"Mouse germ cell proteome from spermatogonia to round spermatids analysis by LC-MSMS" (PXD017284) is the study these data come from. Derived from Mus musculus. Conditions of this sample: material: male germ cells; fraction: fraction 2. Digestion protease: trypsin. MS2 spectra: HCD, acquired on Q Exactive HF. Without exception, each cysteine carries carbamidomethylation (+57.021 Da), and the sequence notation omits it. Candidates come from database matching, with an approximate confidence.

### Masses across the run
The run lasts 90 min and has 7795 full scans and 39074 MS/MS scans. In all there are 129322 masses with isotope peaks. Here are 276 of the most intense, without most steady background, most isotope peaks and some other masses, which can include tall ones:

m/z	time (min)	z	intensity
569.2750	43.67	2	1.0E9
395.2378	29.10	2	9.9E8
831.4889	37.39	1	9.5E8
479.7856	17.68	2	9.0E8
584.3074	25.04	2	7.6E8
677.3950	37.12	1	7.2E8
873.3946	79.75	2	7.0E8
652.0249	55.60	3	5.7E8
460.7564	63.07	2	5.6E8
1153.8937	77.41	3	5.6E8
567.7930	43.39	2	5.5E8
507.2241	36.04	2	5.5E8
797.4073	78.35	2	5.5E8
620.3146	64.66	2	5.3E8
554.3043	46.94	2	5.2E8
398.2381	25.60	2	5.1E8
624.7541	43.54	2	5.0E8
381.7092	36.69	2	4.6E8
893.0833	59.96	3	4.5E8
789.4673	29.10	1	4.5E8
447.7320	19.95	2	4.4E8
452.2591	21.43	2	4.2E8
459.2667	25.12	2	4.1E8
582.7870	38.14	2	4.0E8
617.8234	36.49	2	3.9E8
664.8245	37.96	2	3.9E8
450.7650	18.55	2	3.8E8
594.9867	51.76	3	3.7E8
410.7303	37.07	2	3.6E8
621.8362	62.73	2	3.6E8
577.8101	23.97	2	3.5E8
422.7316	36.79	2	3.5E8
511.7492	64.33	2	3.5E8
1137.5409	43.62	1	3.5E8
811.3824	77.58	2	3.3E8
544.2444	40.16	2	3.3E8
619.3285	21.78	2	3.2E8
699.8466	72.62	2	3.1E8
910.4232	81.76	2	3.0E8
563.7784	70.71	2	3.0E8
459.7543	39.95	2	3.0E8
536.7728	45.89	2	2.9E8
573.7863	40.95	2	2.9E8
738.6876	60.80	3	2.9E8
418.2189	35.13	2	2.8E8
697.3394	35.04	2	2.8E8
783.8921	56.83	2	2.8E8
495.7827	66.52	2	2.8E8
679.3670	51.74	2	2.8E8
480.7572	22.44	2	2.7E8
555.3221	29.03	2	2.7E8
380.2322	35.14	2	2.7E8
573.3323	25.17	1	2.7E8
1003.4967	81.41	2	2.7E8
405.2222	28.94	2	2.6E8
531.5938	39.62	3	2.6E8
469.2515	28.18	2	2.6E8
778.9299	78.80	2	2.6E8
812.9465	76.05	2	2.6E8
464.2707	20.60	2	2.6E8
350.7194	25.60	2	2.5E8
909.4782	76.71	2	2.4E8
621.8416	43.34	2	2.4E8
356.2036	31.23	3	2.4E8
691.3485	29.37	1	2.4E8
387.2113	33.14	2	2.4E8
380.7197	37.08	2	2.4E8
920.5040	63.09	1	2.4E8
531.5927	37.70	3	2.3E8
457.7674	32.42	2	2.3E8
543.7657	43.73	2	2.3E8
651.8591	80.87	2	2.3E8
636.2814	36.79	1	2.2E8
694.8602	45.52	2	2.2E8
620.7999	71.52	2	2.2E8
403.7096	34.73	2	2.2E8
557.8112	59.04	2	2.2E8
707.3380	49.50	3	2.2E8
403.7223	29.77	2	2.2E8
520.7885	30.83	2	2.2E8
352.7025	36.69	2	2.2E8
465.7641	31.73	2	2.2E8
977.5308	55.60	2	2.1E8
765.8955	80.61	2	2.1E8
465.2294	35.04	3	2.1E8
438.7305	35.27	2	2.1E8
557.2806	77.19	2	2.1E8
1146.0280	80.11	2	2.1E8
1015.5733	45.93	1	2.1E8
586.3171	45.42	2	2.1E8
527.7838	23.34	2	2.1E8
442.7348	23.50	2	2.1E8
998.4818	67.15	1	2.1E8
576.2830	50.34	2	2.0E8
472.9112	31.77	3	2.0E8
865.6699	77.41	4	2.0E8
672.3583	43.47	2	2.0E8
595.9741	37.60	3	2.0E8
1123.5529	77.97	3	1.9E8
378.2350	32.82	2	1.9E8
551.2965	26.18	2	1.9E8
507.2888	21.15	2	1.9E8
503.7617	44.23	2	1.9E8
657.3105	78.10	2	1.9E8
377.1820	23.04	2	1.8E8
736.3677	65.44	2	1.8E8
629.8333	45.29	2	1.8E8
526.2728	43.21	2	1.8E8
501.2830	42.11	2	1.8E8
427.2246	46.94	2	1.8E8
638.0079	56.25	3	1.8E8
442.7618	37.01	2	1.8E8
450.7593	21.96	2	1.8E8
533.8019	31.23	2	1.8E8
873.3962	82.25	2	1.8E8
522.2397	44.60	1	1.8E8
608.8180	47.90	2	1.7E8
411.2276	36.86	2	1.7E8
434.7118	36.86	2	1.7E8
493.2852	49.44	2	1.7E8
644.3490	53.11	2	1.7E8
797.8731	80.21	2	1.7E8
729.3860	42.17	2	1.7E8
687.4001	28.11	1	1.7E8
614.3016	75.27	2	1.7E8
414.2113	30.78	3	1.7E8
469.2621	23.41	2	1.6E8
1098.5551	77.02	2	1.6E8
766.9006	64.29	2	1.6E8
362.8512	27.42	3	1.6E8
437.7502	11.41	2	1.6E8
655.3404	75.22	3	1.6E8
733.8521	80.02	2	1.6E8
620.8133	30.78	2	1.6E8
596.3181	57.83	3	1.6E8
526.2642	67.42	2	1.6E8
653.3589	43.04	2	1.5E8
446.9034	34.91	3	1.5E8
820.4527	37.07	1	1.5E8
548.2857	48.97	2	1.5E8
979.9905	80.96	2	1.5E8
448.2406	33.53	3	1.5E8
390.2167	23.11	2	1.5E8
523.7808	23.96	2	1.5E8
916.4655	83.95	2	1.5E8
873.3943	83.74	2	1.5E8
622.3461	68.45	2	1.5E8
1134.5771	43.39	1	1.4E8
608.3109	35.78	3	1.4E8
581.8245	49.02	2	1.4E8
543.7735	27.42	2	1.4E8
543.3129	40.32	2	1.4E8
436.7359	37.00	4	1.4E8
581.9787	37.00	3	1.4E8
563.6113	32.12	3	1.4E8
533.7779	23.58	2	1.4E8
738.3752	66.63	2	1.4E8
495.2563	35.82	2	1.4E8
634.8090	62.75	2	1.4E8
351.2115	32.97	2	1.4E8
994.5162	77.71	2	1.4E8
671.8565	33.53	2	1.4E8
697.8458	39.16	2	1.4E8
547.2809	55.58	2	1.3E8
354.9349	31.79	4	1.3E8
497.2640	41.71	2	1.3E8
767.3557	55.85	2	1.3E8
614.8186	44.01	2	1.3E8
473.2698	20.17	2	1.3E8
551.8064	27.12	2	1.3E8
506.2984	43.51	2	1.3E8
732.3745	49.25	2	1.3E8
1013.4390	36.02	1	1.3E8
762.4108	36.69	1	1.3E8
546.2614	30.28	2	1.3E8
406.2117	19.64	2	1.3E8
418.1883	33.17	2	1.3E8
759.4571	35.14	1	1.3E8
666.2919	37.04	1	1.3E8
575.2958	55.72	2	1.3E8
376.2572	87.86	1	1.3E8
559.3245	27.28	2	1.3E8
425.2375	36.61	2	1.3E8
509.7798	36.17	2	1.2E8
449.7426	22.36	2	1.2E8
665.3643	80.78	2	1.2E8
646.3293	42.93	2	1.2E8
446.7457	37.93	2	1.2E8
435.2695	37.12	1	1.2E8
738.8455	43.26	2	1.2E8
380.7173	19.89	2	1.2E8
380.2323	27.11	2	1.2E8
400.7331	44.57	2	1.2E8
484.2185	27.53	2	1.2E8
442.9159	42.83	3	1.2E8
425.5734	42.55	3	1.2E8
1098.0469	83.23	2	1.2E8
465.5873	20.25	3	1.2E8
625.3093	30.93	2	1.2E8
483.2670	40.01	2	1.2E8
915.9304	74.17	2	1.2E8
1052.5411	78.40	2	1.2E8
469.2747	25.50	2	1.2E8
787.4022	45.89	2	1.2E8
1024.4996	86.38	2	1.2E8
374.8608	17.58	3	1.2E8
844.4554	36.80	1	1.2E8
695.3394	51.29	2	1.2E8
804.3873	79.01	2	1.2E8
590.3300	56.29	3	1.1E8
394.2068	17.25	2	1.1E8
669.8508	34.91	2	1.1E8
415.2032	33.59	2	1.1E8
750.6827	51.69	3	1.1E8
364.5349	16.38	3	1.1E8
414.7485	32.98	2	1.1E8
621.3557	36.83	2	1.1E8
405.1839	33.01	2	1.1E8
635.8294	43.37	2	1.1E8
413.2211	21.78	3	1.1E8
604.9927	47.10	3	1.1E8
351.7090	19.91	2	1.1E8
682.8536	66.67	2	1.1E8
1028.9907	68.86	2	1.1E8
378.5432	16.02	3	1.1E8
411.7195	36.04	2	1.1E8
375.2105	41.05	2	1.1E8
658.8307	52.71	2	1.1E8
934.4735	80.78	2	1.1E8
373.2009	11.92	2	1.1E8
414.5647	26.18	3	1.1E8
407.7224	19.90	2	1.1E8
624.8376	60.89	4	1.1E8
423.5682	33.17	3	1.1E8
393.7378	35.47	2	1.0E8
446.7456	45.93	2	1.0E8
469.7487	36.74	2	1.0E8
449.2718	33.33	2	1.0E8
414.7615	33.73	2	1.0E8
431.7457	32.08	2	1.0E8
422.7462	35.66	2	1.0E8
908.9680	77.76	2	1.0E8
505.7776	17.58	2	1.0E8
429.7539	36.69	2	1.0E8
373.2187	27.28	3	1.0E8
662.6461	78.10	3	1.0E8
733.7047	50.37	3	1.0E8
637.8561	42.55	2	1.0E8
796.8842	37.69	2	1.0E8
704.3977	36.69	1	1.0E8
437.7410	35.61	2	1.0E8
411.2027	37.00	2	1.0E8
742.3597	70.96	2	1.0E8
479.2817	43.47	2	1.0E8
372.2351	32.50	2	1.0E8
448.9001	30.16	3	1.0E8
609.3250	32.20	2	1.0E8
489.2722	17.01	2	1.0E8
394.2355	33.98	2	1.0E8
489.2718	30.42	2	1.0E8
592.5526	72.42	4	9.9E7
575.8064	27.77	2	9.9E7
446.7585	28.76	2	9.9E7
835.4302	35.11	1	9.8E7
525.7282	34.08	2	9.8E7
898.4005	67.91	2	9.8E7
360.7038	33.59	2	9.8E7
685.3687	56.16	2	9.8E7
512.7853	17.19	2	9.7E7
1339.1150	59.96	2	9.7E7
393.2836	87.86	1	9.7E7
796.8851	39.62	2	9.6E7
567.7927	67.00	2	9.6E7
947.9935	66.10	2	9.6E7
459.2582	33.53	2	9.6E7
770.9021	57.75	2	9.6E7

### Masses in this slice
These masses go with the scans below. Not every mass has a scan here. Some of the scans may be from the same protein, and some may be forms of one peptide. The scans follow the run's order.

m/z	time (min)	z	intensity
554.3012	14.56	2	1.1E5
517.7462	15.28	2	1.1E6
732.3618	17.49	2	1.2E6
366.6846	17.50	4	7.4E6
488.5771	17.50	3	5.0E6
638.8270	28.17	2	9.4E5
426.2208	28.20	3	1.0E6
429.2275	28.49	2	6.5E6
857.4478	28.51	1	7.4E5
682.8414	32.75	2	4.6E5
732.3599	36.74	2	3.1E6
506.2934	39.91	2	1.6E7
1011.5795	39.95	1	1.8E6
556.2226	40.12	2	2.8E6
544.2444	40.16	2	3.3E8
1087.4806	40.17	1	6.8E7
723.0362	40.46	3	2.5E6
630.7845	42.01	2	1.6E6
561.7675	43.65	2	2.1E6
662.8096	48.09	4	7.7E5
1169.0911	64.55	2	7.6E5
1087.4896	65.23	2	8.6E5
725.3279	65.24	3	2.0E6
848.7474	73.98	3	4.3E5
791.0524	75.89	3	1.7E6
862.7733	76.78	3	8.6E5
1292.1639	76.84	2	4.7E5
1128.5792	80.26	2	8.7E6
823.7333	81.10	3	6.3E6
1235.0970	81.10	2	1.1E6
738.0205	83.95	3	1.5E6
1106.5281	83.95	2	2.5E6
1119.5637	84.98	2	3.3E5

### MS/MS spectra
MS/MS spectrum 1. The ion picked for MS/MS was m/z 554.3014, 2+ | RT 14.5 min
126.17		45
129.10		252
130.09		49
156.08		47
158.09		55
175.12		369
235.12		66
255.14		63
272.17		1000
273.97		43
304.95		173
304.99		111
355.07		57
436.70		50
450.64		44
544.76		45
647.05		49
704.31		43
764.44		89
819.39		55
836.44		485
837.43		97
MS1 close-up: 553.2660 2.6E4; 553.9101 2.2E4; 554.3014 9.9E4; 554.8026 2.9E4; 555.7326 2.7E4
Best candidate: none found

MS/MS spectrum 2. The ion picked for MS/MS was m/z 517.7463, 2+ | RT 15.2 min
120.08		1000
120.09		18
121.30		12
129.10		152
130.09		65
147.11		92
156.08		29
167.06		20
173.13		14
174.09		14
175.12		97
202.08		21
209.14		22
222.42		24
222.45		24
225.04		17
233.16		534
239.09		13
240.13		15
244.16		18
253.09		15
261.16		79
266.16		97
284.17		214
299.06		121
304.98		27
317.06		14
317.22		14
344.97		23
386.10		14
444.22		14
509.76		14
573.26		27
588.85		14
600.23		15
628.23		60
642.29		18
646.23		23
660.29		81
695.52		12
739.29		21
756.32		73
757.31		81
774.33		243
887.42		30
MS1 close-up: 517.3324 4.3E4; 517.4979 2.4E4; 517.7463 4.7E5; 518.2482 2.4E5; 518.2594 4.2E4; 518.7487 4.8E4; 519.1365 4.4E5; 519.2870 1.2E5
Best candidate: FLNSSSDHK (confidence 99%)
Protein: Activating signal cointegrator 1 complex subunit 3 (Ascc3, E9PZJ8)
Peak identities: 120.08 [imm. F]; 129.10 [y1-H2O]; 130.09 [y1-NH3]; 147.11 [y1]; 174.09 [internal NS-CO]; 202.08 [internal NS]; 233.16 [a2]; 253.09 [internal DH]; 261.16 [b2]; 266.16 [y2-H2O]; 284.17 [y2]; 573.26 [y5]; 642.29 [y6-H2O]; 660.29 [y6]; 756.32 [y7-H2O]; 757.31 [y7-NH3]; 774.33 [y7]; 887.42 [y8]

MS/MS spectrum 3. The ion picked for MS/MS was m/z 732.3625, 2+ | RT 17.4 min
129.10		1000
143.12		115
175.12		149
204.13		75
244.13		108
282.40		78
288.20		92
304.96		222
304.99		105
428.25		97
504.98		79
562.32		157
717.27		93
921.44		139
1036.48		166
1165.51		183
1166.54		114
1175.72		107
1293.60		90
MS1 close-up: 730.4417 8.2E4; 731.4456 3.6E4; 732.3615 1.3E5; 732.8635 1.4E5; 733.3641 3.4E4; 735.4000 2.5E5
Best candidate: GIKEDTEEHHLR (confidence 99%)
Protein: Heterogeneous nuclear ribonucleoproteins A2/B1 (Hnrnpa2b1, O88569) (or a close relative)
Peak identities: 143.12 [a2]; 175.12 [y1]; 288.20 [y2]; 428.25 [b4]; 562.32 [y4]; 921.44 [y7]; 1036.48 [y8]; 1165.51 [y9]; 1293.60 [y10]

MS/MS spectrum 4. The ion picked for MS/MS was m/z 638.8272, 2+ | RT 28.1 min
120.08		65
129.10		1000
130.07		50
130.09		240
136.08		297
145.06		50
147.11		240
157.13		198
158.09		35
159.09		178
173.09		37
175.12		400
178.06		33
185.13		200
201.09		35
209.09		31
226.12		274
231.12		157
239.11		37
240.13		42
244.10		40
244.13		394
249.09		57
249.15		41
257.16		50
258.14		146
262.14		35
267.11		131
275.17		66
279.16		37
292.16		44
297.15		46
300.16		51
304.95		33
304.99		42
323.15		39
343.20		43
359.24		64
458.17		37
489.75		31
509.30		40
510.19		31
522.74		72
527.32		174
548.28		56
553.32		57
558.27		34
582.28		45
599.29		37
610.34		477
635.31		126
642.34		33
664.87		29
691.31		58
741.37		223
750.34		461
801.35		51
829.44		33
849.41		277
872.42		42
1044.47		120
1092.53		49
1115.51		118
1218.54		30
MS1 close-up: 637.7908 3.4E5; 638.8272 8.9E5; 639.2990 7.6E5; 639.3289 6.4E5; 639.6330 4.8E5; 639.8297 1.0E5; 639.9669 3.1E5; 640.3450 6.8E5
Best candidate: LADKVN(+0.98)SSWQK (confidence 99%)
Protein: Pyridoxal phosphate homeostasis protein (Plpbp, Q9Z2Y8)
Peak identities: 129.10 [y1-H2O]; 130.09 [y1-NH3]; 147.11 [y1]; 157.13 [a2]; 159.09 [imm. W]; 185.13 [b2]; 257.16 [y2-H2O]; 258.14 [y2-NH3]; 275.17 [y2]; 300.16 [b3]; 343.20 [internal DKV]; 509.30 [b5-H2O]; 527.32 [b5]; 548.28 [y4]; 582.28 [y10++]; 635.31 [y5]; 642.34 [b6]; 750.34 [y6]; 849.41 [y7]; 1092.53 [y9]

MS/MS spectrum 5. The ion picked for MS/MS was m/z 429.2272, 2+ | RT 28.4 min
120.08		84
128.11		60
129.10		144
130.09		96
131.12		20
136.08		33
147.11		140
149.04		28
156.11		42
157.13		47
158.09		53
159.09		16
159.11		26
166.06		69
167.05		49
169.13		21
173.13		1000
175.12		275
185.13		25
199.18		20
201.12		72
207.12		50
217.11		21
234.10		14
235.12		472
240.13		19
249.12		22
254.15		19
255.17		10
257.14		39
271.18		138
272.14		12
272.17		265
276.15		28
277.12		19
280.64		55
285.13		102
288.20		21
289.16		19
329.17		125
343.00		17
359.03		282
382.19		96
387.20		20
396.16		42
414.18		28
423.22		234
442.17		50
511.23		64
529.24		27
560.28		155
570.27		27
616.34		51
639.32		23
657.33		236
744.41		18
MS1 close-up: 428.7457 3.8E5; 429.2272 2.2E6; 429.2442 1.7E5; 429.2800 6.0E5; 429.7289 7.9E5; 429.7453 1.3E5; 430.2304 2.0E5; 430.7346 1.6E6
Best candidate: SLPHFEK (confidence 98%)
Protein: DNA-directed RNA polymerase subunit (Polr3a, B2RXC6)
Peak identities: 120.08 [imm. F]; 129.10 [y1-H2O]; 130.09 [y1-NH3]; 147.11 [y1]; 173.13 [a2]; 201.12 [b2]; 207.12 [internal PH-CO]; 235.12 [internal PH]; 249.12 [internal FE-CO]; 257.14 [internal HF-CO]; 276.15 [y2]; 277.12 [internal FE]; 280.64 [y4++]; 285.13 [internal HF]; 329.17 [y5++]; 382.19 [internal PHF]; 396.16 [internal HFE-H2O]; 414.18 [internal HFE]; 423.22 [y3]; 511.23 [internal PHFE]; 560.28 [y4]; 639.32 [y5-H2O]; 657.33 [y5]

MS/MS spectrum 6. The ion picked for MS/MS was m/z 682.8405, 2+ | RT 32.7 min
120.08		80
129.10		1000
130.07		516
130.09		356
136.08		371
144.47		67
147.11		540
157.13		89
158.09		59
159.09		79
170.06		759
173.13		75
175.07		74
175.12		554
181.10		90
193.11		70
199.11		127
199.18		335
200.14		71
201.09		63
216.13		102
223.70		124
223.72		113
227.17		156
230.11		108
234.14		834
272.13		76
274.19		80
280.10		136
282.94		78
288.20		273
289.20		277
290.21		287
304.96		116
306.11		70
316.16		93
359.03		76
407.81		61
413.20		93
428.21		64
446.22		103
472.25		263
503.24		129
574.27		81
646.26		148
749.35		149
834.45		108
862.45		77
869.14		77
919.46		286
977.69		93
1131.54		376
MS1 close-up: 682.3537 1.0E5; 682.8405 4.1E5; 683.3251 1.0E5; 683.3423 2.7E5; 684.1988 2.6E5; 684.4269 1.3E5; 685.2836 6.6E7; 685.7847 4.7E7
Best candidate: RLSDYNIGPN(+0.98)SK (confidence 99%)
Protein: Ubiquitin-like protein 4A (Ubl4a, P21126)
Peak identities: 129.10 [y1-H2O]; 130.09 [y1-NH3]; 136.08 [imm. Y]; 147.11 [y1]; 216.13 [y2-H2O]; 234.14 [y2]; 428.21 [y4-H2O]; 446.22 [y4]; 472.25 [b4]; 503.24 [y5]; 749.35 [b6]; 834.45 [a7]; 862.45 [b7]; 919.46 [b8]; 1131.54 [b10]

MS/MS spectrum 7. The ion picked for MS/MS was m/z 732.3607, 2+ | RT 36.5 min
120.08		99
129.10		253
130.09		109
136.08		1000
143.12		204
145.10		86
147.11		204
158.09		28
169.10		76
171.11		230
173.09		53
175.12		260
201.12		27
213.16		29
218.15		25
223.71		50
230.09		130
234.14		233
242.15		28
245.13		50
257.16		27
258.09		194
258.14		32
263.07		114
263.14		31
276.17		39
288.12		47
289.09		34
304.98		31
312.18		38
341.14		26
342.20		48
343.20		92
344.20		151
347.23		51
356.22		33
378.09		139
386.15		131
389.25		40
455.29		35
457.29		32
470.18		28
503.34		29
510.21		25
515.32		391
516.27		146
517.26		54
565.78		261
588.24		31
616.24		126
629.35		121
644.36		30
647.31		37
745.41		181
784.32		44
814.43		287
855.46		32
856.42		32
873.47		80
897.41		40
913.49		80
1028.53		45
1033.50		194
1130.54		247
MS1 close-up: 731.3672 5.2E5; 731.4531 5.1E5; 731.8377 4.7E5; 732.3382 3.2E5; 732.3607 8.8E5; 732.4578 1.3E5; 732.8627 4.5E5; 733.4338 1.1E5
Best candidate: AVYPCQTEPALSK (confidence 99%)
Protein: DNA-directed RNA polymerase subunit (Polr3a, B2RXC6)
Peak identities: 129.10 [y1-H2O]; 130.09 [y1-NH3]; 136.08 [imm. Y]; 143.12 [a2]; 147.11 [y1]; 169.10 [internal PA]; 171.11 [b2]; 201.12 [internal LS]; 230.09 [internal PC-CO]; 234.14 [y2]; 258.09 [internal PC]; 263.14 [internal VY]; 347.23 [y3]; 386.15 [internal PCQ]; 515.32 [y5]; 565.78 [y10++]; 616.24 [internal PCQTE]; 644.36 [y6]; 647.31 [y11++]; 745.41 [y7]; 855.46 [y8-H2O]; 873.47 [y8]; 1033.50 [y9]; 1130.54 [y10]

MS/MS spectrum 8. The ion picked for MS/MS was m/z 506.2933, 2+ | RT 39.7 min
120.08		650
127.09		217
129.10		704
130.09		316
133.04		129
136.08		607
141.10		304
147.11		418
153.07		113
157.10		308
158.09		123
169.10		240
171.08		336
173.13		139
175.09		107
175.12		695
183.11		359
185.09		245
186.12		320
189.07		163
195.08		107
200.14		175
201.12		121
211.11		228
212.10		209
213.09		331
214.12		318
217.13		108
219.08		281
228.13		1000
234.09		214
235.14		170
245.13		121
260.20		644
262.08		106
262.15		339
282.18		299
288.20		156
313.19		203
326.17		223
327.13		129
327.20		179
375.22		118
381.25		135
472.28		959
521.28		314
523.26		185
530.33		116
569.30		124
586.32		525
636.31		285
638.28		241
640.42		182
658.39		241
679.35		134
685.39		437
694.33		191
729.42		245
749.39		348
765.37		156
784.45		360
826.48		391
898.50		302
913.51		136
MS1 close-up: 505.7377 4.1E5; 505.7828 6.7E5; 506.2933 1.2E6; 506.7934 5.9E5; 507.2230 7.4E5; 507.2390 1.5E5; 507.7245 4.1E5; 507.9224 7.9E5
Best candidate: INVVNPDLK (confidence 99%)
Protein: HSPB1-associated protein 1 (Hspbap1, Q8BK58)
Peak identities: 129.10 [y1-H2O]; 130.09 [y1-NH3]; 147.11 [y1]; 200.14 [a2]; 211.11 [b2-NH3]; 228.13 [b2]; 260.20 [y2]; 313.19 [internal NVV]; 326.17 [internal PDL]; 327.20 [b3]; 375.22 [y3]; 472.28 [y4]; 569.30 [y5-NH3]; 586.32 [y5]; 685.39 [y6]; 784.45 [y7]; 898.50 [y8]

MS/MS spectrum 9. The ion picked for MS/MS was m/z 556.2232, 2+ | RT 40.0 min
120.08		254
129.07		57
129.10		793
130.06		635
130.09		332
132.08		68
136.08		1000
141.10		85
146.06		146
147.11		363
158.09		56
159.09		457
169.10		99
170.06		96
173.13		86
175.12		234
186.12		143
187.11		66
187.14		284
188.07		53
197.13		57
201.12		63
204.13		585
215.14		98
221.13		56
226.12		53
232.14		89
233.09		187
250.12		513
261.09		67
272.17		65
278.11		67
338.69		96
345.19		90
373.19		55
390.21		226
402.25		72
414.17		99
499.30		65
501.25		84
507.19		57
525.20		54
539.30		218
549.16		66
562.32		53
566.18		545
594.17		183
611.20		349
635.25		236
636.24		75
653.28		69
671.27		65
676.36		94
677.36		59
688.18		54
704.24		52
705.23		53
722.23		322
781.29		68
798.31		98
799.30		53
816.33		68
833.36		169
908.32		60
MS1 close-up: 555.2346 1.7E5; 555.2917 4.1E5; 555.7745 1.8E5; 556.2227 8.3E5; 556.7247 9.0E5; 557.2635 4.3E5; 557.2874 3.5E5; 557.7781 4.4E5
Best candidate: NYYEQWGK with an aluminium ion in place of three protons (+23.958 Da); the site is not settled (confidence 90%)
Protein: Heterogeneous nuclear ribonucleoproteins A2/B1 (Hnrnpa2b1, O88569)
Peak identities: 129.10 [y1-H2O]; 130.09 [y1-NH3]; 136.08 [imm. Y]; 147.11 [y1]; 159.09 [imm. W]; 186.12 [y2-H2O]; 187.11 [y2-NH3]; 204.13 [y2]; 250.12 [a2]; 261.09 [b2-NH3]; 278.11 [b2]; 373.19 [y3-NH3]; 390.21 [y3]; 501.25 [y4-NH3]; 566.18 [a4]; 594.17 [b4]; 671.27 [y5]; 722.23 [b5]; 816.33 [y6-H2O]; 908.32 [b6]

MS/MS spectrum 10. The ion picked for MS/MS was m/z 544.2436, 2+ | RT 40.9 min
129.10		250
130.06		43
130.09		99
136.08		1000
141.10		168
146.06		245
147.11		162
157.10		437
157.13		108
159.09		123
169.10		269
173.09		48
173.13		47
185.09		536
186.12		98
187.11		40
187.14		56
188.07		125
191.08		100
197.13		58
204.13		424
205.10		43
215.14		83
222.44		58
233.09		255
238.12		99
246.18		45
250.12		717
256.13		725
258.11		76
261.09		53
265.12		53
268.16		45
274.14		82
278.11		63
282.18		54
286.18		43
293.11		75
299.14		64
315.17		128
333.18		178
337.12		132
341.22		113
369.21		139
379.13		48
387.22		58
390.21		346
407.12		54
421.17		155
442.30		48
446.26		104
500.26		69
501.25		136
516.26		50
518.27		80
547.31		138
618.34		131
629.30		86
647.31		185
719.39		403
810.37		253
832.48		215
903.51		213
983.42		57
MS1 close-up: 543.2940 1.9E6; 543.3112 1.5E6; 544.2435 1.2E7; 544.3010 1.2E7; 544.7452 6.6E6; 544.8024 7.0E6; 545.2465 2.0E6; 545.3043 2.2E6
Against scan 9, the neutral mass is about 23.96 Da lighter. The peaks in common include that scan's b2, y1, y2 and y3. Moved by the same mass: that scan's y5 to 647.31.
Best candidate: NYYEQWGK (confidence 99%)
Protein: Heterogeneous nuclear ribonucleoproteins A2/B1 (Hnrnpa2b1, O88569)
Peak identities: 129.10 [y1-H2O]; 130.09 [y1-NH3]; 136.08 [imm. Y]; 147.11 [y1]; 159.09 [imm. W]; 186.12 [y2-H2O]; 187.11 [y2-NH3]; 204.13 [y2]; 250.12 [a2]; 261.09 [b2-NH3]; 278.11 [b2]; 390.21 [y3]; 421.17 [internal YEQ]; 500.26 [y4-H2O]; 501.25 [y4-NH3]; 518.27 [y4]; 629.30 [y5-H2O]; 647.31 [y5]; 810.37 [y6]

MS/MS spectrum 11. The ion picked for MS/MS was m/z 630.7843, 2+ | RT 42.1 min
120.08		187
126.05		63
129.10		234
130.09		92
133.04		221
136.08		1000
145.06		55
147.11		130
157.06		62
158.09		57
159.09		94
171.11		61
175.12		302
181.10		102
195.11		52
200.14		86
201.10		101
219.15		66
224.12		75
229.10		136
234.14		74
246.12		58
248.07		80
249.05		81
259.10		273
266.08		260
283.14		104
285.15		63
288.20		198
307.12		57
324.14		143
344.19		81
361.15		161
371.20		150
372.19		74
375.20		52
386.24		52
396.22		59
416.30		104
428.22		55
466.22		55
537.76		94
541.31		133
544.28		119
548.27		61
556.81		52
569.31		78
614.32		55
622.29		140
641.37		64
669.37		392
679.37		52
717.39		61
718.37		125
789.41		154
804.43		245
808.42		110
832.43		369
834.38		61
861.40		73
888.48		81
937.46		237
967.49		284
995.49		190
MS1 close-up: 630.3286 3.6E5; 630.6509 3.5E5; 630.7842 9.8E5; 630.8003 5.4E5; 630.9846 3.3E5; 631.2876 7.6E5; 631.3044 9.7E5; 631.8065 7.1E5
Best candidate: RVDGLQYYCS (confidence 99%)
Protein: Putative E3 ubiquitin-protein ligase UBR7 (Ubr7, Q8BU04)
Peak identities: 133.04 [imm. C(cam)]; 136.08 [imm. Y]; 248.07 [y2-H2O]; 266.08 [y2]; 371.20 [b3]; 428.22 [b4]; 541.31 [b5]; 641.37 [a6]; 669.37 [b6]; 804.43 [a7]; 832.43 [b7]; 967.49 [a8]; 995.49 [b8]

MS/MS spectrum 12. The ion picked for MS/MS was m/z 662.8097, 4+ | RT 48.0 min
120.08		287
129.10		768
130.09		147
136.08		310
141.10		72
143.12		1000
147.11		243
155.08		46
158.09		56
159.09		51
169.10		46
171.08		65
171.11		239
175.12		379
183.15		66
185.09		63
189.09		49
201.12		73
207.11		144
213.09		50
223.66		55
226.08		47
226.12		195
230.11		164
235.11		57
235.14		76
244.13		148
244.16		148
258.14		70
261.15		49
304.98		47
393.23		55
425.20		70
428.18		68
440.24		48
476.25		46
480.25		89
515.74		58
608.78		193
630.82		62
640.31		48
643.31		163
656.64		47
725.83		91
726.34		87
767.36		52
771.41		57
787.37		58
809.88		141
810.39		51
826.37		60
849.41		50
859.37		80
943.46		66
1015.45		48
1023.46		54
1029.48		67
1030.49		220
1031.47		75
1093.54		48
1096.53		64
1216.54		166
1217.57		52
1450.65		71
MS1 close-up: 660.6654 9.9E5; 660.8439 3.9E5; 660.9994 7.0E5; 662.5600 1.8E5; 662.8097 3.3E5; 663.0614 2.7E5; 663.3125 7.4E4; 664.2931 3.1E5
Best candidate: GISTDKPSENPASFGESGDKYSAFR selected as M+1 (confidence 99%)
Protein: Synergin gamma (Synrg, Q5SV85)
Peak identities: 120.08 [imm. F]; 136.08 [imm. Y]; 141.10 [internal PA-CO]; 143.12 [a2]; 158.09 [y1-NH3]; 169.10 [internal PA]; 171.08 [internal ST-H2O]; 171.11 [b2]; 175.12 [y1]; 185.09 [internal PS]; 189.09 [internal ST]; 201.12 [internal IS]; 207.11 [internal SF-CO]; 235.11 [internal SF]; 244.13 [internal DK]; 258.14 [b3]; 393.23 [y3]; 428.18 [internal PSEN]; 480.25 [y4]; 515.74 [y9++]; 608.78 [y11++]; 643.31 [y5]; 725.83 [y13++]; 771.41 [y6]; 809.88 [y15++]; 826.37 [y23+++]; 943.46 [y8]; 1023.46 [y19++]; 1029.48 [b10]; 1030.49 [y9]; 1216.54 [y11]; 1450.65 [y13]

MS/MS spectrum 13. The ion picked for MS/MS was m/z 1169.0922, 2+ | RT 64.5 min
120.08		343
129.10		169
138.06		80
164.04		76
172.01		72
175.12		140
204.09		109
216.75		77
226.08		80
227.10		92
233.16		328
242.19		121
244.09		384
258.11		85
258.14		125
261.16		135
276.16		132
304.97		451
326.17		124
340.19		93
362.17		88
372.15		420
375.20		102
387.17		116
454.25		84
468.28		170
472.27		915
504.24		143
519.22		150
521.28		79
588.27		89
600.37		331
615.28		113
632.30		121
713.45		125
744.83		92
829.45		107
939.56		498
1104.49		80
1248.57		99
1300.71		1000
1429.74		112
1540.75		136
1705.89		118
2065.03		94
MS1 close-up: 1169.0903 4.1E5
Best candidate: FLNEQFQEPYTPELKPVEK selected as M+1 (confidence 99%)
Protein: Activating signal cointegrator 1 complex subunit 3 (Ascc3, E9PZJ8)
Peak identities: 120.08 [imm. F]; 129.10 [y1-H2O]; 226.08 [internal NE-H2O]; 227.10 [internal EP]; 233.16 [a2]; 242.19 [internal LK]; 244.09 [internal NE]; 258.11 [internal EQ]; 258.14 [y2-H2O]; 261.16 [b2]; 276.16 [y2]; 326.17 [internal PVE]; 362.17 [internal PYT]; 372.15 [internal NEQ]; 375.20 [b3]; 454.25 [y4-H2O]; 468.28 [internal PELK]; 472.27 [y4]; 504.24 [b4]; 519.22 [internal NEQF]; 600.37 [y5]; 615.28 [b5-NH3]; 632.30 [b5]; 713.45 [y6]; 939.56 [y8]; 1300.71 [y11]; 1429.74 [y12]; 1540.75 [y13-NH3]

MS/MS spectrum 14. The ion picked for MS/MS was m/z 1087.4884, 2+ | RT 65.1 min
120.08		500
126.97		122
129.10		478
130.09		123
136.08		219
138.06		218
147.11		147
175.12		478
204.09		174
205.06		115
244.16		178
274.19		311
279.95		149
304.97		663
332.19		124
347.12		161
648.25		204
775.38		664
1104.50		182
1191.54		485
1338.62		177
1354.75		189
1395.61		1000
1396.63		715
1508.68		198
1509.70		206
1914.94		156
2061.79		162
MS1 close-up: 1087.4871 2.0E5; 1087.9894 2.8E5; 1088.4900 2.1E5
Best candidate: SGSDFTALGFSDVDHTYAQR (confidence 90%)
Protein: Muskelin (Mkln1, O89050)
Peak identities: 120.08 [imm. F]; 136.08 [imm. Y]; 175.12 [y1]; 347.12 [b4]; 648.25 [b7-H2O]; 775.38 [y6]; 1104.50 [y9]; 1191.54 [y10]; 1338.62 [y11]; 1395.61 [y12]; 1508.68 [y13]

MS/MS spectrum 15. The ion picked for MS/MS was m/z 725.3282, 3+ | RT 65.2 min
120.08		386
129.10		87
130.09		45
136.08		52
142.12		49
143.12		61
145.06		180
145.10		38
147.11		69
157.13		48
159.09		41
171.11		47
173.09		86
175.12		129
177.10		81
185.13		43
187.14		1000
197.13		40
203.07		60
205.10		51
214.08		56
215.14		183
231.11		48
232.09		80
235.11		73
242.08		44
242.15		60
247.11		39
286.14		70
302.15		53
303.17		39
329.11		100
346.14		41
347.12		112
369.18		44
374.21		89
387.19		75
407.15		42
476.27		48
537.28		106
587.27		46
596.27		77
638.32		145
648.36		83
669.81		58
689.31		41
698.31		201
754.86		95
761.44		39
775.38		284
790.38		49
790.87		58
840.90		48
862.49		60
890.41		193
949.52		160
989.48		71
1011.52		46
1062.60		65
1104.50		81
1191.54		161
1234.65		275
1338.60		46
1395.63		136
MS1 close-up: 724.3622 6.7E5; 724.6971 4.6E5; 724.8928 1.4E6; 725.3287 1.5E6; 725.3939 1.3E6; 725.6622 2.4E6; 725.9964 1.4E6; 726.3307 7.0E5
The same neutral mass as scan 14, in a different charge state and at about the same time. Recurring here: that scan's b4, y1, y6, y9, y10, y11 and y12.
Best candidate: SGSDFTALGFSDVDHTYAQR (confidence 99%)
Protein: Muskelin (Mkln1, O89050)
Peak identities: 120.08 [imm. F]; 136.08 [imm. Y]; 143.12 [internal LG-CO]; 145.06 [b2]; 145.10 [internal TA-CO]; 157.13 [internal AL-CO]; 171.11 [internal LG]; 173.09 [internal TA]; 175.12 [y1]; 177.10 [internal GF-CO]; 185.13 [internal AL]; 203.07 [internal SD]; 205.10 [internal GF]; 214.08 [b3-H2O]; 232.09 [b3]; 235.11 [internal FS]; 242.15 [internal ALG]; 303.17 [y2]; 329.11 [b4-H2O]; 347.12 [b4]; 374.21 [y3]; 407.15 [internal GSDF]; 537.28 [y4]; 587.27 [y10-H2O++]; 596.27 [y10++]; 638.32 [y5]; 669.81 [y11++]; 689.31 [y12-H2O++]; 698.31 [y12++]; 754.86 [y13++]; 775.38 [y6]; 790.38 [y14++]; 840.90 [y15++]; 890.41 [y7]; 989.48 [y8]; 1104.50 [y9]; 1191.54 [y10]; 1338.60 [y11]; 1395.63 [y12]
Likely co-fragmented peptide: TIGDLSTLTASEIK [z=2] - 147.11 [y1]; 215.14 [b2]; 387.19 [b4]; 476.27 [y4]; 761.44 [y7]; 949.52 [y9]; 1062.60 [y10]; 1234.65 [y12]

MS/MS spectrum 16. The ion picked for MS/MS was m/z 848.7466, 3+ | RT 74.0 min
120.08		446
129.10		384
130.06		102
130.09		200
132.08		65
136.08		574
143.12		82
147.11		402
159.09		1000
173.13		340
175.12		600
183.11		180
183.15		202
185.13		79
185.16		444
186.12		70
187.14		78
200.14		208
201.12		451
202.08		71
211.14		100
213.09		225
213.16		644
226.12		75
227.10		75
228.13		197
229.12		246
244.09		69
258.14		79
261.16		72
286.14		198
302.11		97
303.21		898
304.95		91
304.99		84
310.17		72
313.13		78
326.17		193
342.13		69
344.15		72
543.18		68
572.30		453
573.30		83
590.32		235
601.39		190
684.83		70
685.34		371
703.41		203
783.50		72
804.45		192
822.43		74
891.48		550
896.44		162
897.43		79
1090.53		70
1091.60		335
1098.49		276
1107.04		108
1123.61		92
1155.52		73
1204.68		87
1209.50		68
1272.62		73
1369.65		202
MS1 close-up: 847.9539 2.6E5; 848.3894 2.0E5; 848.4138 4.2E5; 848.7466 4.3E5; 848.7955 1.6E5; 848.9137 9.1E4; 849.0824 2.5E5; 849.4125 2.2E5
Best candidate: GSWDDLVEGHNELSISTLTADKR selected as M+1 (confidence 90%)
Protein: Activating signal cointegrator 1 complex subunit 3 (Ascc3, E9PZJ8)
Peak identities: 159.09 [imm. W]; 175.12 [y1]; 286.14 [internal VEG]; 303.21 [y2]; 313.13 [b3-H2O]; 344.15 [internal DDL]; 543.18 [b5-H2O]; 573.30 [y5-NH3]; 590.32 [y5]; 703.41 [y6]; 804.45 [y7]; 891.48 [y8]; 1091.60 [y10]; 1107.04 [y20++]; 1204.68 [y11]

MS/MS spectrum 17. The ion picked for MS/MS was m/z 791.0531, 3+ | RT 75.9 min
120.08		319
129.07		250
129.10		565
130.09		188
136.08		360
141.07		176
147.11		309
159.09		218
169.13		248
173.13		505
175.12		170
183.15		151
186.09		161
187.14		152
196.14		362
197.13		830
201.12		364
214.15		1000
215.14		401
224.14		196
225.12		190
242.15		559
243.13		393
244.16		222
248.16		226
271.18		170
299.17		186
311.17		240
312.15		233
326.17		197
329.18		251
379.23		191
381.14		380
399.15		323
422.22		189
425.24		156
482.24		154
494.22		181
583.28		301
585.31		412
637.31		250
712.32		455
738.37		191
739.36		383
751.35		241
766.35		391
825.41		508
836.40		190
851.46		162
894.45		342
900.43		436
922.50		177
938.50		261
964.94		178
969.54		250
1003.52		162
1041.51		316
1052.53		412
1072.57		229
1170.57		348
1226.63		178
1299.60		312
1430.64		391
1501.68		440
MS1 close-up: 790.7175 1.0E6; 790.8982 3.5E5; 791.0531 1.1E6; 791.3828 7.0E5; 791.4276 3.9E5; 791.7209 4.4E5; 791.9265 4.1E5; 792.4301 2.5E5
Best candidate: QLSLEGAGLAMEEFKENTSSTK selected as M+1 (confidence 99%)
Protein: Synergin gamma (Synrg, Q5SV85)
Peak identities: 120.08 [imm. F]; 129.07 [internal GA]; 129.10 [y1-H2O]; 130.09 [y1-NH3]; 147.11 [y1]; 173.13 [internal LS-CO]; 186.09 [internal GAG]; 201.12 [internal LS]; 214.15 [a2]; 215.14 [internal LE-CO]; 224.14 [b2-H2O]; 225.12 [b2-NH3]; 242.15 [b2]; 243.13 [internal LE]; 248.16 [y2]; 299.17 [internal GAGL]; 311.17 [b3-H2O]; 312.15 [b3-NH3]; 329.18 [b3]; 422.22 [y4]; 425.24 [b4-NH3]; 637.31 [y6]; 738.37 [b8-H2O]; 739.36 [b8-NH3]; 751.35 [y13++]; 766.35 [y7]; 836.40 [y15++]; 851.46 [b9-H2O]; 894.45 [y8]; 900.43 [y17++]; 922.50 [b10-H2O]; 964.94 [y18++]; 1041.51 [y9]; 1170.57 [y10]; 1299.60 [y11]; 1430.64 [y12]; 1501.68 [y13]

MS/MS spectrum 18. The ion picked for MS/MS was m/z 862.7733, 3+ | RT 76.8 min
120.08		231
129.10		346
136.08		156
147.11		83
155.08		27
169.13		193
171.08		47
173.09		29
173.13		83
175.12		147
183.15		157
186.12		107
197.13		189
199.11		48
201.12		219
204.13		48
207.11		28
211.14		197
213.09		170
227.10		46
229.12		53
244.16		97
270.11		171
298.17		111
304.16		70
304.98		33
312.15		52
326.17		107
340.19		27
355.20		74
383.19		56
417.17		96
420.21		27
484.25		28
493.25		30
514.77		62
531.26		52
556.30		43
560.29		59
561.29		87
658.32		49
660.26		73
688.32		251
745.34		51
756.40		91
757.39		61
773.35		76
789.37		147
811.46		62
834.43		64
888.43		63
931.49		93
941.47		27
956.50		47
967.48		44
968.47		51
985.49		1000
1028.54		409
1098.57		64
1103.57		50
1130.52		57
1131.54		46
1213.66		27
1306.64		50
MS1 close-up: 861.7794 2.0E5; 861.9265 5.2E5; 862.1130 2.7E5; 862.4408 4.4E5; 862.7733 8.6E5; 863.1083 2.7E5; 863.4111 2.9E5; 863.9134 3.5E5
Best candidate: AEKQEAVSLFGPDLIPVTPASEER selected as M+3 (confidence 85%)
Protein: HSPB1-associated protein 1 (Hspbap1, Q8BK58)
Peak identities: 120.08 [imm. F]; 173.09 [a2]; 175.12 [y1]; 270.11 [internal GPD]; 298.17 [internal PVT]; 304.16 [y2]; 312.15 [b3-NH3]; 326.17 [internal PDL]; 383.19 [internal GPDL]; 417.17 [internal FGPD]; 484.25 [y9-H2O++]; 493.25 [y9++]; 688.32 [y6]; 789.37 [y7]; 888.43 [y8]; 956.50 [b9]; 967.48 [y9-H2O]; 968.47 [y9-NH3]; 985.49 [y9]; 1098.57 [y10]; 1103.57 [b10]

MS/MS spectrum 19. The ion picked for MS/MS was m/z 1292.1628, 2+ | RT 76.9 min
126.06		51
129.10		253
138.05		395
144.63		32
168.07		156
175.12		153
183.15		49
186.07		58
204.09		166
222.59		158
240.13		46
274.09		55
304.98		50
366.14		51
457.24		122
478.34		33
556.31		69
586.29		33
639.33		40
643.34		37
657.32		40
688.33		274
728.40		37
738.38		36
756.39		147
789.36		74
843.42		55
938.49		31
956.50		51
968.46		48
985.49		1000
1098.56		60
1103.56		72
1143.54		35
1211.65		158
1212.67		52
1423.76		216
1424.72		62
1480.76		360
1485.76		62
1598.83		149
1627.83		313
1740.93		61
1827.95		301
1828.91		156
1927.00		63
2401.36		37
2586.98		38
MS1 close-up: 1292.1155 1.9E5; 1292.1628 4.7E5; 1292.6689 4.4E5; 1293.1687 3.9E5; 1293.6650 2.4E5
Best candidate: AEKQEAVSLFGPDLIPVTPASEER (confidence 99%)
Protein: HSPB1-associated protein 1 (Hspbap1, Q8BK58)
Peak identities: 175.12 [y1]; 457.24 [b4]; 586.29 [b5]; 657.32 [b6]; 688.33 [y6]; 738.38 [b7-H2O]; 756.39 [b7]; 789.36 [y7]; 843.42 [b8]; 938.49 [b9-H2O]; 956.50 [b9]; 968.46 [y9-NH3]; 985.49 [y9]; 1103.56 [b10]; 1211.65 [y11]; 1423.76 [y13]; 1480.76 [y14]; 1485.76 [b14]; 1598.83 [b15]; 1627.83 [y15]; 1740.93 [y16]; 1827.95 [y17]; 1927.00 [y18]

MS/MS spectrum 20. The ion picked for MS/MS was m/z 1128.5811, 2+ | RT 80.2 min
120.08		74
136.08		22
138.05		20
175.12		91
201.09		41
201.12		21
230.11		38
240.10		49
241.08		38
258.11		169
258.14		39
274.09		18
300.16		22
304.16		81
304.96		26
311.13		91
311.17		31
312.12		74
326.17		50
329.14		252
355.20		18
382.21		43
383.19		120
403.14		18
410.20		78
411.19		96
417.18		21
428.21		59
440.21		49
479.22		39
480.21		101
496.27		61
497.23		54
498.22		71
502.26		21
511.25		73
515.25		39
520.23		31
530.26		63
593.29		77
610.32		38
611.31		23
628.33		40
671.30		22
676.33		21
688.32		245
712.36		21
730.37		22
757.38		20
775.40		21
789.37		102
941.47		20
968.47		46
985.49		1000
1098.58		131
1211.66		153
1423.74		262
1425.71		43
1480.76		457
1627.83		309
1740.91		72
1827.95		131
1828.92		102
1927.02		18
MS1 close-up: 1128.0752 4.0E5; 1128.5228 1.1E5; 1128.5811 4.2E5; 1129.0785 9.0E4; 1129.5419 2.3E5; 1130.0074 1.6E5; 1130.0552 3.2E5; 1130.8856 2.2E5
Best candidate: QEAVSLFGPDLIPVTPASEER selected as M+1 (confidence 99%)
Protein: HSPB1-associated protein 1 (Hspbap1, Q8BK58)
Peak identities: 120.08 [imm. F]; 175.12 [y1]; 201.09 [internal EA]; 201.12 [internal SL]; 230.11 [a2]; 240.10 [b2-H2O]; 241.08 [b2-NH3]; 258.11 [b2]; 258.14 [internal AVS]; 300.16 [internal EAV]; 304.16 [y2]; 311.13 [b3-H2O]; 312.12 [b3-NH3]; 326.17 [internal PDL]; 329.14 [b3]; 383.19 [internal GPDL]; 410.20 [b4-H2O]; 411.19 [b4-NH3]; 417.18 [internal FGPD]; 428.21 [b4]; 497.23 [b5-H2O]; 498.22 [b5-NH3]; 515.25 [b5]; 520.23 [y4]; 610.32 [b6-H2O]; 611.31 [b6-NH3]; 628.33 [b6]; 671.30 [y6-NH3]; 688.32 [y6]; 757.38 [b7-H2O]; 775.40 [b7]; 789.37 [y7]; 968.47 [y9-NH3]; 985.49 [y9]; 1098.58 [y10]; 1211.66 [y11]; 1423.74 [y13]; 1480.76 [y14]; 1627.83 [y15]; 1740.91 [y16]; 1827.95 [y17]; 1927.02 [y18]

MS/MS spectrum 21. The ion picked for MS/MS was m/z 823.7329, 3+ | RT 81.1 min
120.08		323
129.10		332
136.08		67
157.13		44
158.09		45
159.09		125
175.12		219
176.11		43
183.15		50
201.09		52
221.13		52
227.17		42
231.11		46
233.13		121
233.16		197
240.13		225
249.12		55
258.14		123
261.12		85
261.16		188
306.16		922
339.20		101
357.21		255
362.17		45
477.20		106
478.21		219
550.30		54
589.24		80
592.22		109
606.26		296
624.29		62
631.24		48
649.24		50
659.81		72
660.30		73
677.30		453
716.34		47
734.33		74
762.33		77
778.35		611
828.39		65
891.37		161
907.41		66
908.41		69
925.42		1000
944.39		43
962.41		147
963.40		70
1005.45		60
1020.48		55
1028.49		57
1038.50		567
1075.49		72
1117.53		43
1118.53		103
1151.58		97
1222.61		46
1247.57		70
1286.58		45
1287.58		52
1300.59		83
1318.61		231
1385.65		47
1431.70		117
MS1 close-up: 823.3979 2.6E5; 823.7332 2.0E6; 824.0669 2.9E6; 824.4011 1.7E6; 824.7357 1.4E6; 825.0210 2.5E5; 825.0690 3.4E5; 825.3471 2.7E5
Best candidate: EKVPYTDDGLEAIIFTAQGDMR (confidence 99%)
Protein: Replication factor C subunit 2 (Rfc2, Q9WUK4)
Peak identities: 120.08 [imm. F]; 136.08 [imm. Y]; 158.09 [y1-NH3]; 175.12 [y1]; 201.09 [internal EA]; 221.13 [internal FT-CO]; 227.17 [internal II]; 231.11 [internal FT-H2O]; 233.13 [internal PY-CO]; 233.16 [internal IF-CO]; 240.13 [b2-H2O]; 249.12 [internal FT]; 258.14 [b2]; 261.12 [internal PY]; 261.16 [internal IF]; 306.16 [y2]; 339.20 [b3-H2O]; 357.21 [b3]; 362.17 [internal PYT]; 477.20 [internal PYTD]; 478.21 [y4]; 589.24 [y5-NH3]; 592.22 [internal PYTDD]; 606.26 [y5]; 624.29 [b11++]; 649.24 [internal PYTDDG]; 659.81 [b12++]; 677.30 [y6]; 778.35 [y7]; 907.41 [y8-H2O]; 908.41 [y8-H2O M+1]; 925.42 [y8]; 1005.45 [b9]; 1038.50 [y9]; 1118.53 [b10]; 1151.58 [y10]; 1247.57 [b11]; 1300.59 [b12-H2O]; 1318.61 [b12]; 1431.70 [b13]

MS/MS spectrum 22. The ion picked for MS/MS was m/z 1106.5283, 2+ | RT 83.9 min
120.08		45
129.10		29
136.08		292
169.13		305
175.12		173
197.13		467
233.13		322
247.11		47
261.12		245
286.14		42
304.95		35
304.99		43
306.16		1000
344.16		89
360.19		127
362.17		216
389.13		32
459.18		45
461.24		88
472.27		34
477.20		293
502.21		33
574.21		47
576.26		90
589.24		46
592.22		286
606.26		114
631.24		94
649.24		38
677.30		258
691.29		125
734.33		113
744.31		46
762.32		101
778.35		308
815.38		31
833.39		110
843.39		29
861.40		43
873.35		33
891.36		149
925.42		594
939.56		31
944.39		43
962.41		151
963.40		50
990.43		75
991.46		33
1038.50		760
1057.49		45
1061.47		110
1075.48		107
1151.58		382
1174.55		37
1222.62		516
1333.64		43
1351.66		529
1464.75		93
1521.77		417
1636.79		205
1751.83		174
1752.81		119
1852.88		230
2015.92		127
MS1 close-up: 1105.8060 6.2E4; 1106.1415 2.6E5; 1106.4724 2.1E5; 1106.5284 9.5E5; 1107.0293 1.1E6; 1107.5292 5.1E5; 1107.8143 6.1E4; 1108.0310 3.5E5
Relative to scan 21, this peptide measures about 257.13 Da lighter. The peaks in common include scan 21's y1, y2, y5, y6, y7, y8, y9 and y10. Moved by the same mass: scan 21's b10 to 861.40 (b8 here), b11 to 990.43 (b9 here), b12 to 1061.47 (b10 here), b13 to 1174.55 (b11 here).
Best candidate: VPYTDDGLEAIIFTAQGDMR (confidence 99%)
Protein: Replication factor C subunit 2 (Rfc2, Q9WUK4)
Peak identities: 120.08 [imm. F]; 136.08 [imm. Y]; 169.13 [a2]; 175.12 [y1]; 197.13 [b2]; 233.13 [internal PY-CO]; 261.12 [internal PY]; 286.14 [internal DGL]; 306.16 [y2]; 344.16 [internal PYT-H2O]; 360.19 [b3]; 362.17 [internal PYT]; 389.13 [internal TDDG]; 461.24 [b4]; 477.20 [internal PYTD]; 576.26 [b5]; 589.24 [y5-NH3]; 592.22 [internal PYTDD]; 606.26 [y5]; 649.24 [internal PYTDDG]; 677.30 [y6]; 691.29 [b6]; 778.35 [y7]; 843.39 [b8-H2O]; 861.40 [b8]; 925.42 [y8]; 990.43 [b9]; 1038.50 [y9]; 1061.47 [b10]; 1151.58 [y10]; 1174.55 [b11]; 1222.62 [y11]; 1333.64 [y12-H2O]; 1351.66 [y12]; 1464.75 [y13]; 1521.77 [y14]; 1636.79 [y15]; 1751.83 [y16]; 1852.88 [y17]; 2015.92 [y18]

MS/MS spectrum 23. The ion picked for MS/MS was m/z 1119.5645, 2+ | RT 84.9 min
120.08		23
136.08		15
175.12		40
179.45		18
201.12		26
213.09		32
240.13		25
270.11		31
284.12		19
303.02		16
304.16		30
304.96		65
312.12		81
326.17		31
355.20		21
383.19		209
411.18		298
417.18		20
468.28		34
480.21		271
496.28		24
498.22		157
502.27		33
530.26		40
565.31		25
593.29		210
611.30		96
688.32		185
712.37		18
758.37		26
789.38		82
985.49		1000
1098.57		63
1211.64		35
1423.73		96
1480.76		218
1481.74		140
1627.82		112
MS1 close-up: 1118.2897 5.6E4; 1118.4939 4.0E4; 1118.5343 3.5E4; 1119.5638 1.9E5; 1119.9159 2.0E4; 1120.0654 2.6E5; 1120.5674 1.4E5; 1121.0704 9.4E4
Against scan 19, the neutral mass is about 345.20 Da lighter. The peaks in common include scan 19's y1, y6, y7, y9, y11, y13, y14 and y15. Moved by the same mass: that scan's b6 to 312.12 (b3 here), b7 to 411.18 (b4 here), b8 to 498.22 (b5 here), b9 to 611.30 (b6 here), b10 to 758.37 (b7 here).
Best candidate: (-17.03)-QEAVSLFGPDLIPVTPASEER (confidence 99%)
Protein: HSPB1-associated protein 1 (Hspbap1, Q8BK58)
Peak identities: 120.08 [imm. F]; 175.12 [y1]; 201.12 [internal SL]; 213.09 [a2]; 270.11 [internal GPD]; 284.12 [a3]; 304.16 [y2]; 312.12 [b3]; 326.17 [internal PDL]; 383.19 [a4]; 411.18 [b4]; 480.21 [b5-H2O]; 498.22 [b5]; 593.29 [b6-H2O]; 611.30 [b6]; 688.32 [y6]; 712.37 [y13++]; 758.37 [b7]; 789.38 [y7]; 985.49 [y9]; 1098.57 [y10]; 1211.64 [y11]; 1423.73 [y13]; 1480.76 [y14]; 1627.82 [y15]

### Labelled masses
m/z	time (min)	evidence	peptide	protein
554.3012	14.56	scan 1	no label	-
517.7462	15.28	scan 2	FLNSSSDHK	Ascc3
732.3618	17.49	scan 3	GIKEDTEEHHLR	Hnrnpa2b1 (or a close relative)
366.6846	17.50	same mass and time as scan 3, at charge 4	GIKEDTEEHHLR	Hnrnpa2b1 (or a close relative)
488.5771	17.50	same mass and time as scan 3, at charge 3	GIKEDTEEHHLR	Hnrnpa2b1 (or a close relative)
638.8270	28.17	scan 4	LADKVN(+0.98)SSWQK	Plpbp
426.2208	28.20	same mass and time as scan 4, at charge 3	LADKVN(+0.98)SSWQK	Plpbp
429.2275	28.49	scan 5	SLPHFEK	Polr3a
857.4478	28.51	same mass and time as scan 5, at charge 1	SLPHFEK	Polr3a
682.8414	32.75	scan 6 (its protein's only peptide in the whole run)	RLSDYNIGPN(+0.98)SK	Ubl4a (rests on one peptide)
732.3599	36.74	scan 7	AVYPCQTEPALSK	Polr3a
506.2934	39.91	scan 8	INVVNPDLK	Hspbap1
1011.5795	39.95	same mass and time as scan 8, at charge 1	INVVNPDLK	Hspbap1
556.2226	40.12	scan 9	NYYEQWGK and an aluminium ion in place of three protons (+23.958 Da), position not fixed by the fragments	Hnrnpa2b1
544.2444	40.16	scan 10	NYYEQWGK	Hnrnpa2b1
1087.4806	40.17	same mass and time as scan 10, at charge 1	NYYEQWGK	Hnrnpa2b1
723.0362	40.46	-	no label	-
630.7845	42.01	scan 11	RVDGLQYYCS	Ubr7
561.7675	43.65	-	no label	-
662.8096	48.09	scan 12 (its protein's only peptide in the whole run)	GISTDKPSENPASFGESGDKYSAFR selected as M+1	Synrg (rests on one peptide)
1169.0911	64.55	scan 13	FLNEQFQEPYTPELKPVEK selected as M+1	Ascc3
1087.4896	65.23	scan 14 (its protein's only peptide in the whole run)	SGSDFTALGFSDVDHTYAQR	Mkln1 (rests on one peptide)
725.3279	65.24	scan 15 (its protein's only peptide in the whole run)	SGSDFTALGFSDVDHTYAQR	Mkln1 (rests on one peptide)
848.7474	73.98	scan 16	GSWDDLVEGHNELSISTLTADKR selected as M+1	Ascc3
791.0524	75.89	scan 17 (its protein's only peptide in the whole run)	QLSLEGAGLAMEEFKENTSSTK selected as M+1	Synrg (rests on one peptide)
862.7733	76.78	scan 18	AEKQEAVSLFGPDLIPVTPASEER selected as M+3	Hspbap1
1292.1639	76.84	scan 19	AEKQEAVSLFGPDLIPVTPASEER	Hspbap1
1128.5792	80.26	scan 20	QEAVSLFGPDLIPVTPASEER selected as M+1	Hspbap1
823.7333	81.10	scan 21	EKVPYTDDGLEAIIFTAQGDMR	Rfc2
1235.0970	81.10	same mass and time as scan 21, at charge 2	EKVPYTDDGLEAIIFTAQGDMR	Rfc2
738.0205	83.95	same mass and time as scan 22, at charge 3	VPYTDDGLEAIIFTAQGDMR	Rfc2
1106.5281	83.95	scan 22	VPYTDDGLEAIIFTAQGDMR	Rfc2
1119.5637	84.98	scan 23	(-17.03)-QEAVSLFGPDLIPVTPASEER	Hspbap1

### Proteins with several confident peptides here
- Scans 2, 13 and 16: 3 peptides of Activating signal cointegrator 1 complex subunit 3 (Ascc3, E9PZJ8). These scans cover residues 199-217, 294-302 and 2045-2067 of its 2198 residues.
- Scans 3, 9 and 10: 2 peptides of Heterogeneous nuclear ribonucleoproteins A2/B1 (Hnrnpa2b1, O88569). These scans cover residues 39-46 and 118-129 of its 353 residues. 1 of the peptides could also come from a close relative.
- Scans 5 and 7: 2 peptides of DNA-directed RNA polymerase subunit (Polr3a, B2RXC6). These scans cover residues 817-823 and 930-942 of its 1390 residues.
- Scans 8, 18, 19, 20 and 23: 3 peptides of HSPB1-associated protein 1 (Hspbap1, Q8BK58). These scans cover residues 220-228 and 375-398 of its 483 residues.
- Scans 12 and 17: 2 peptides of Synergin gamma (Synrg, Q5SV85). These scans cover residues 515-539 and 742-763 of its 1306 residues.
- Scans 21 and 22: 2 peptides of Replication factor C subunit 2 (Rfc2, Q9WUK4). These scans cover residues 204-225 of its 349 residues.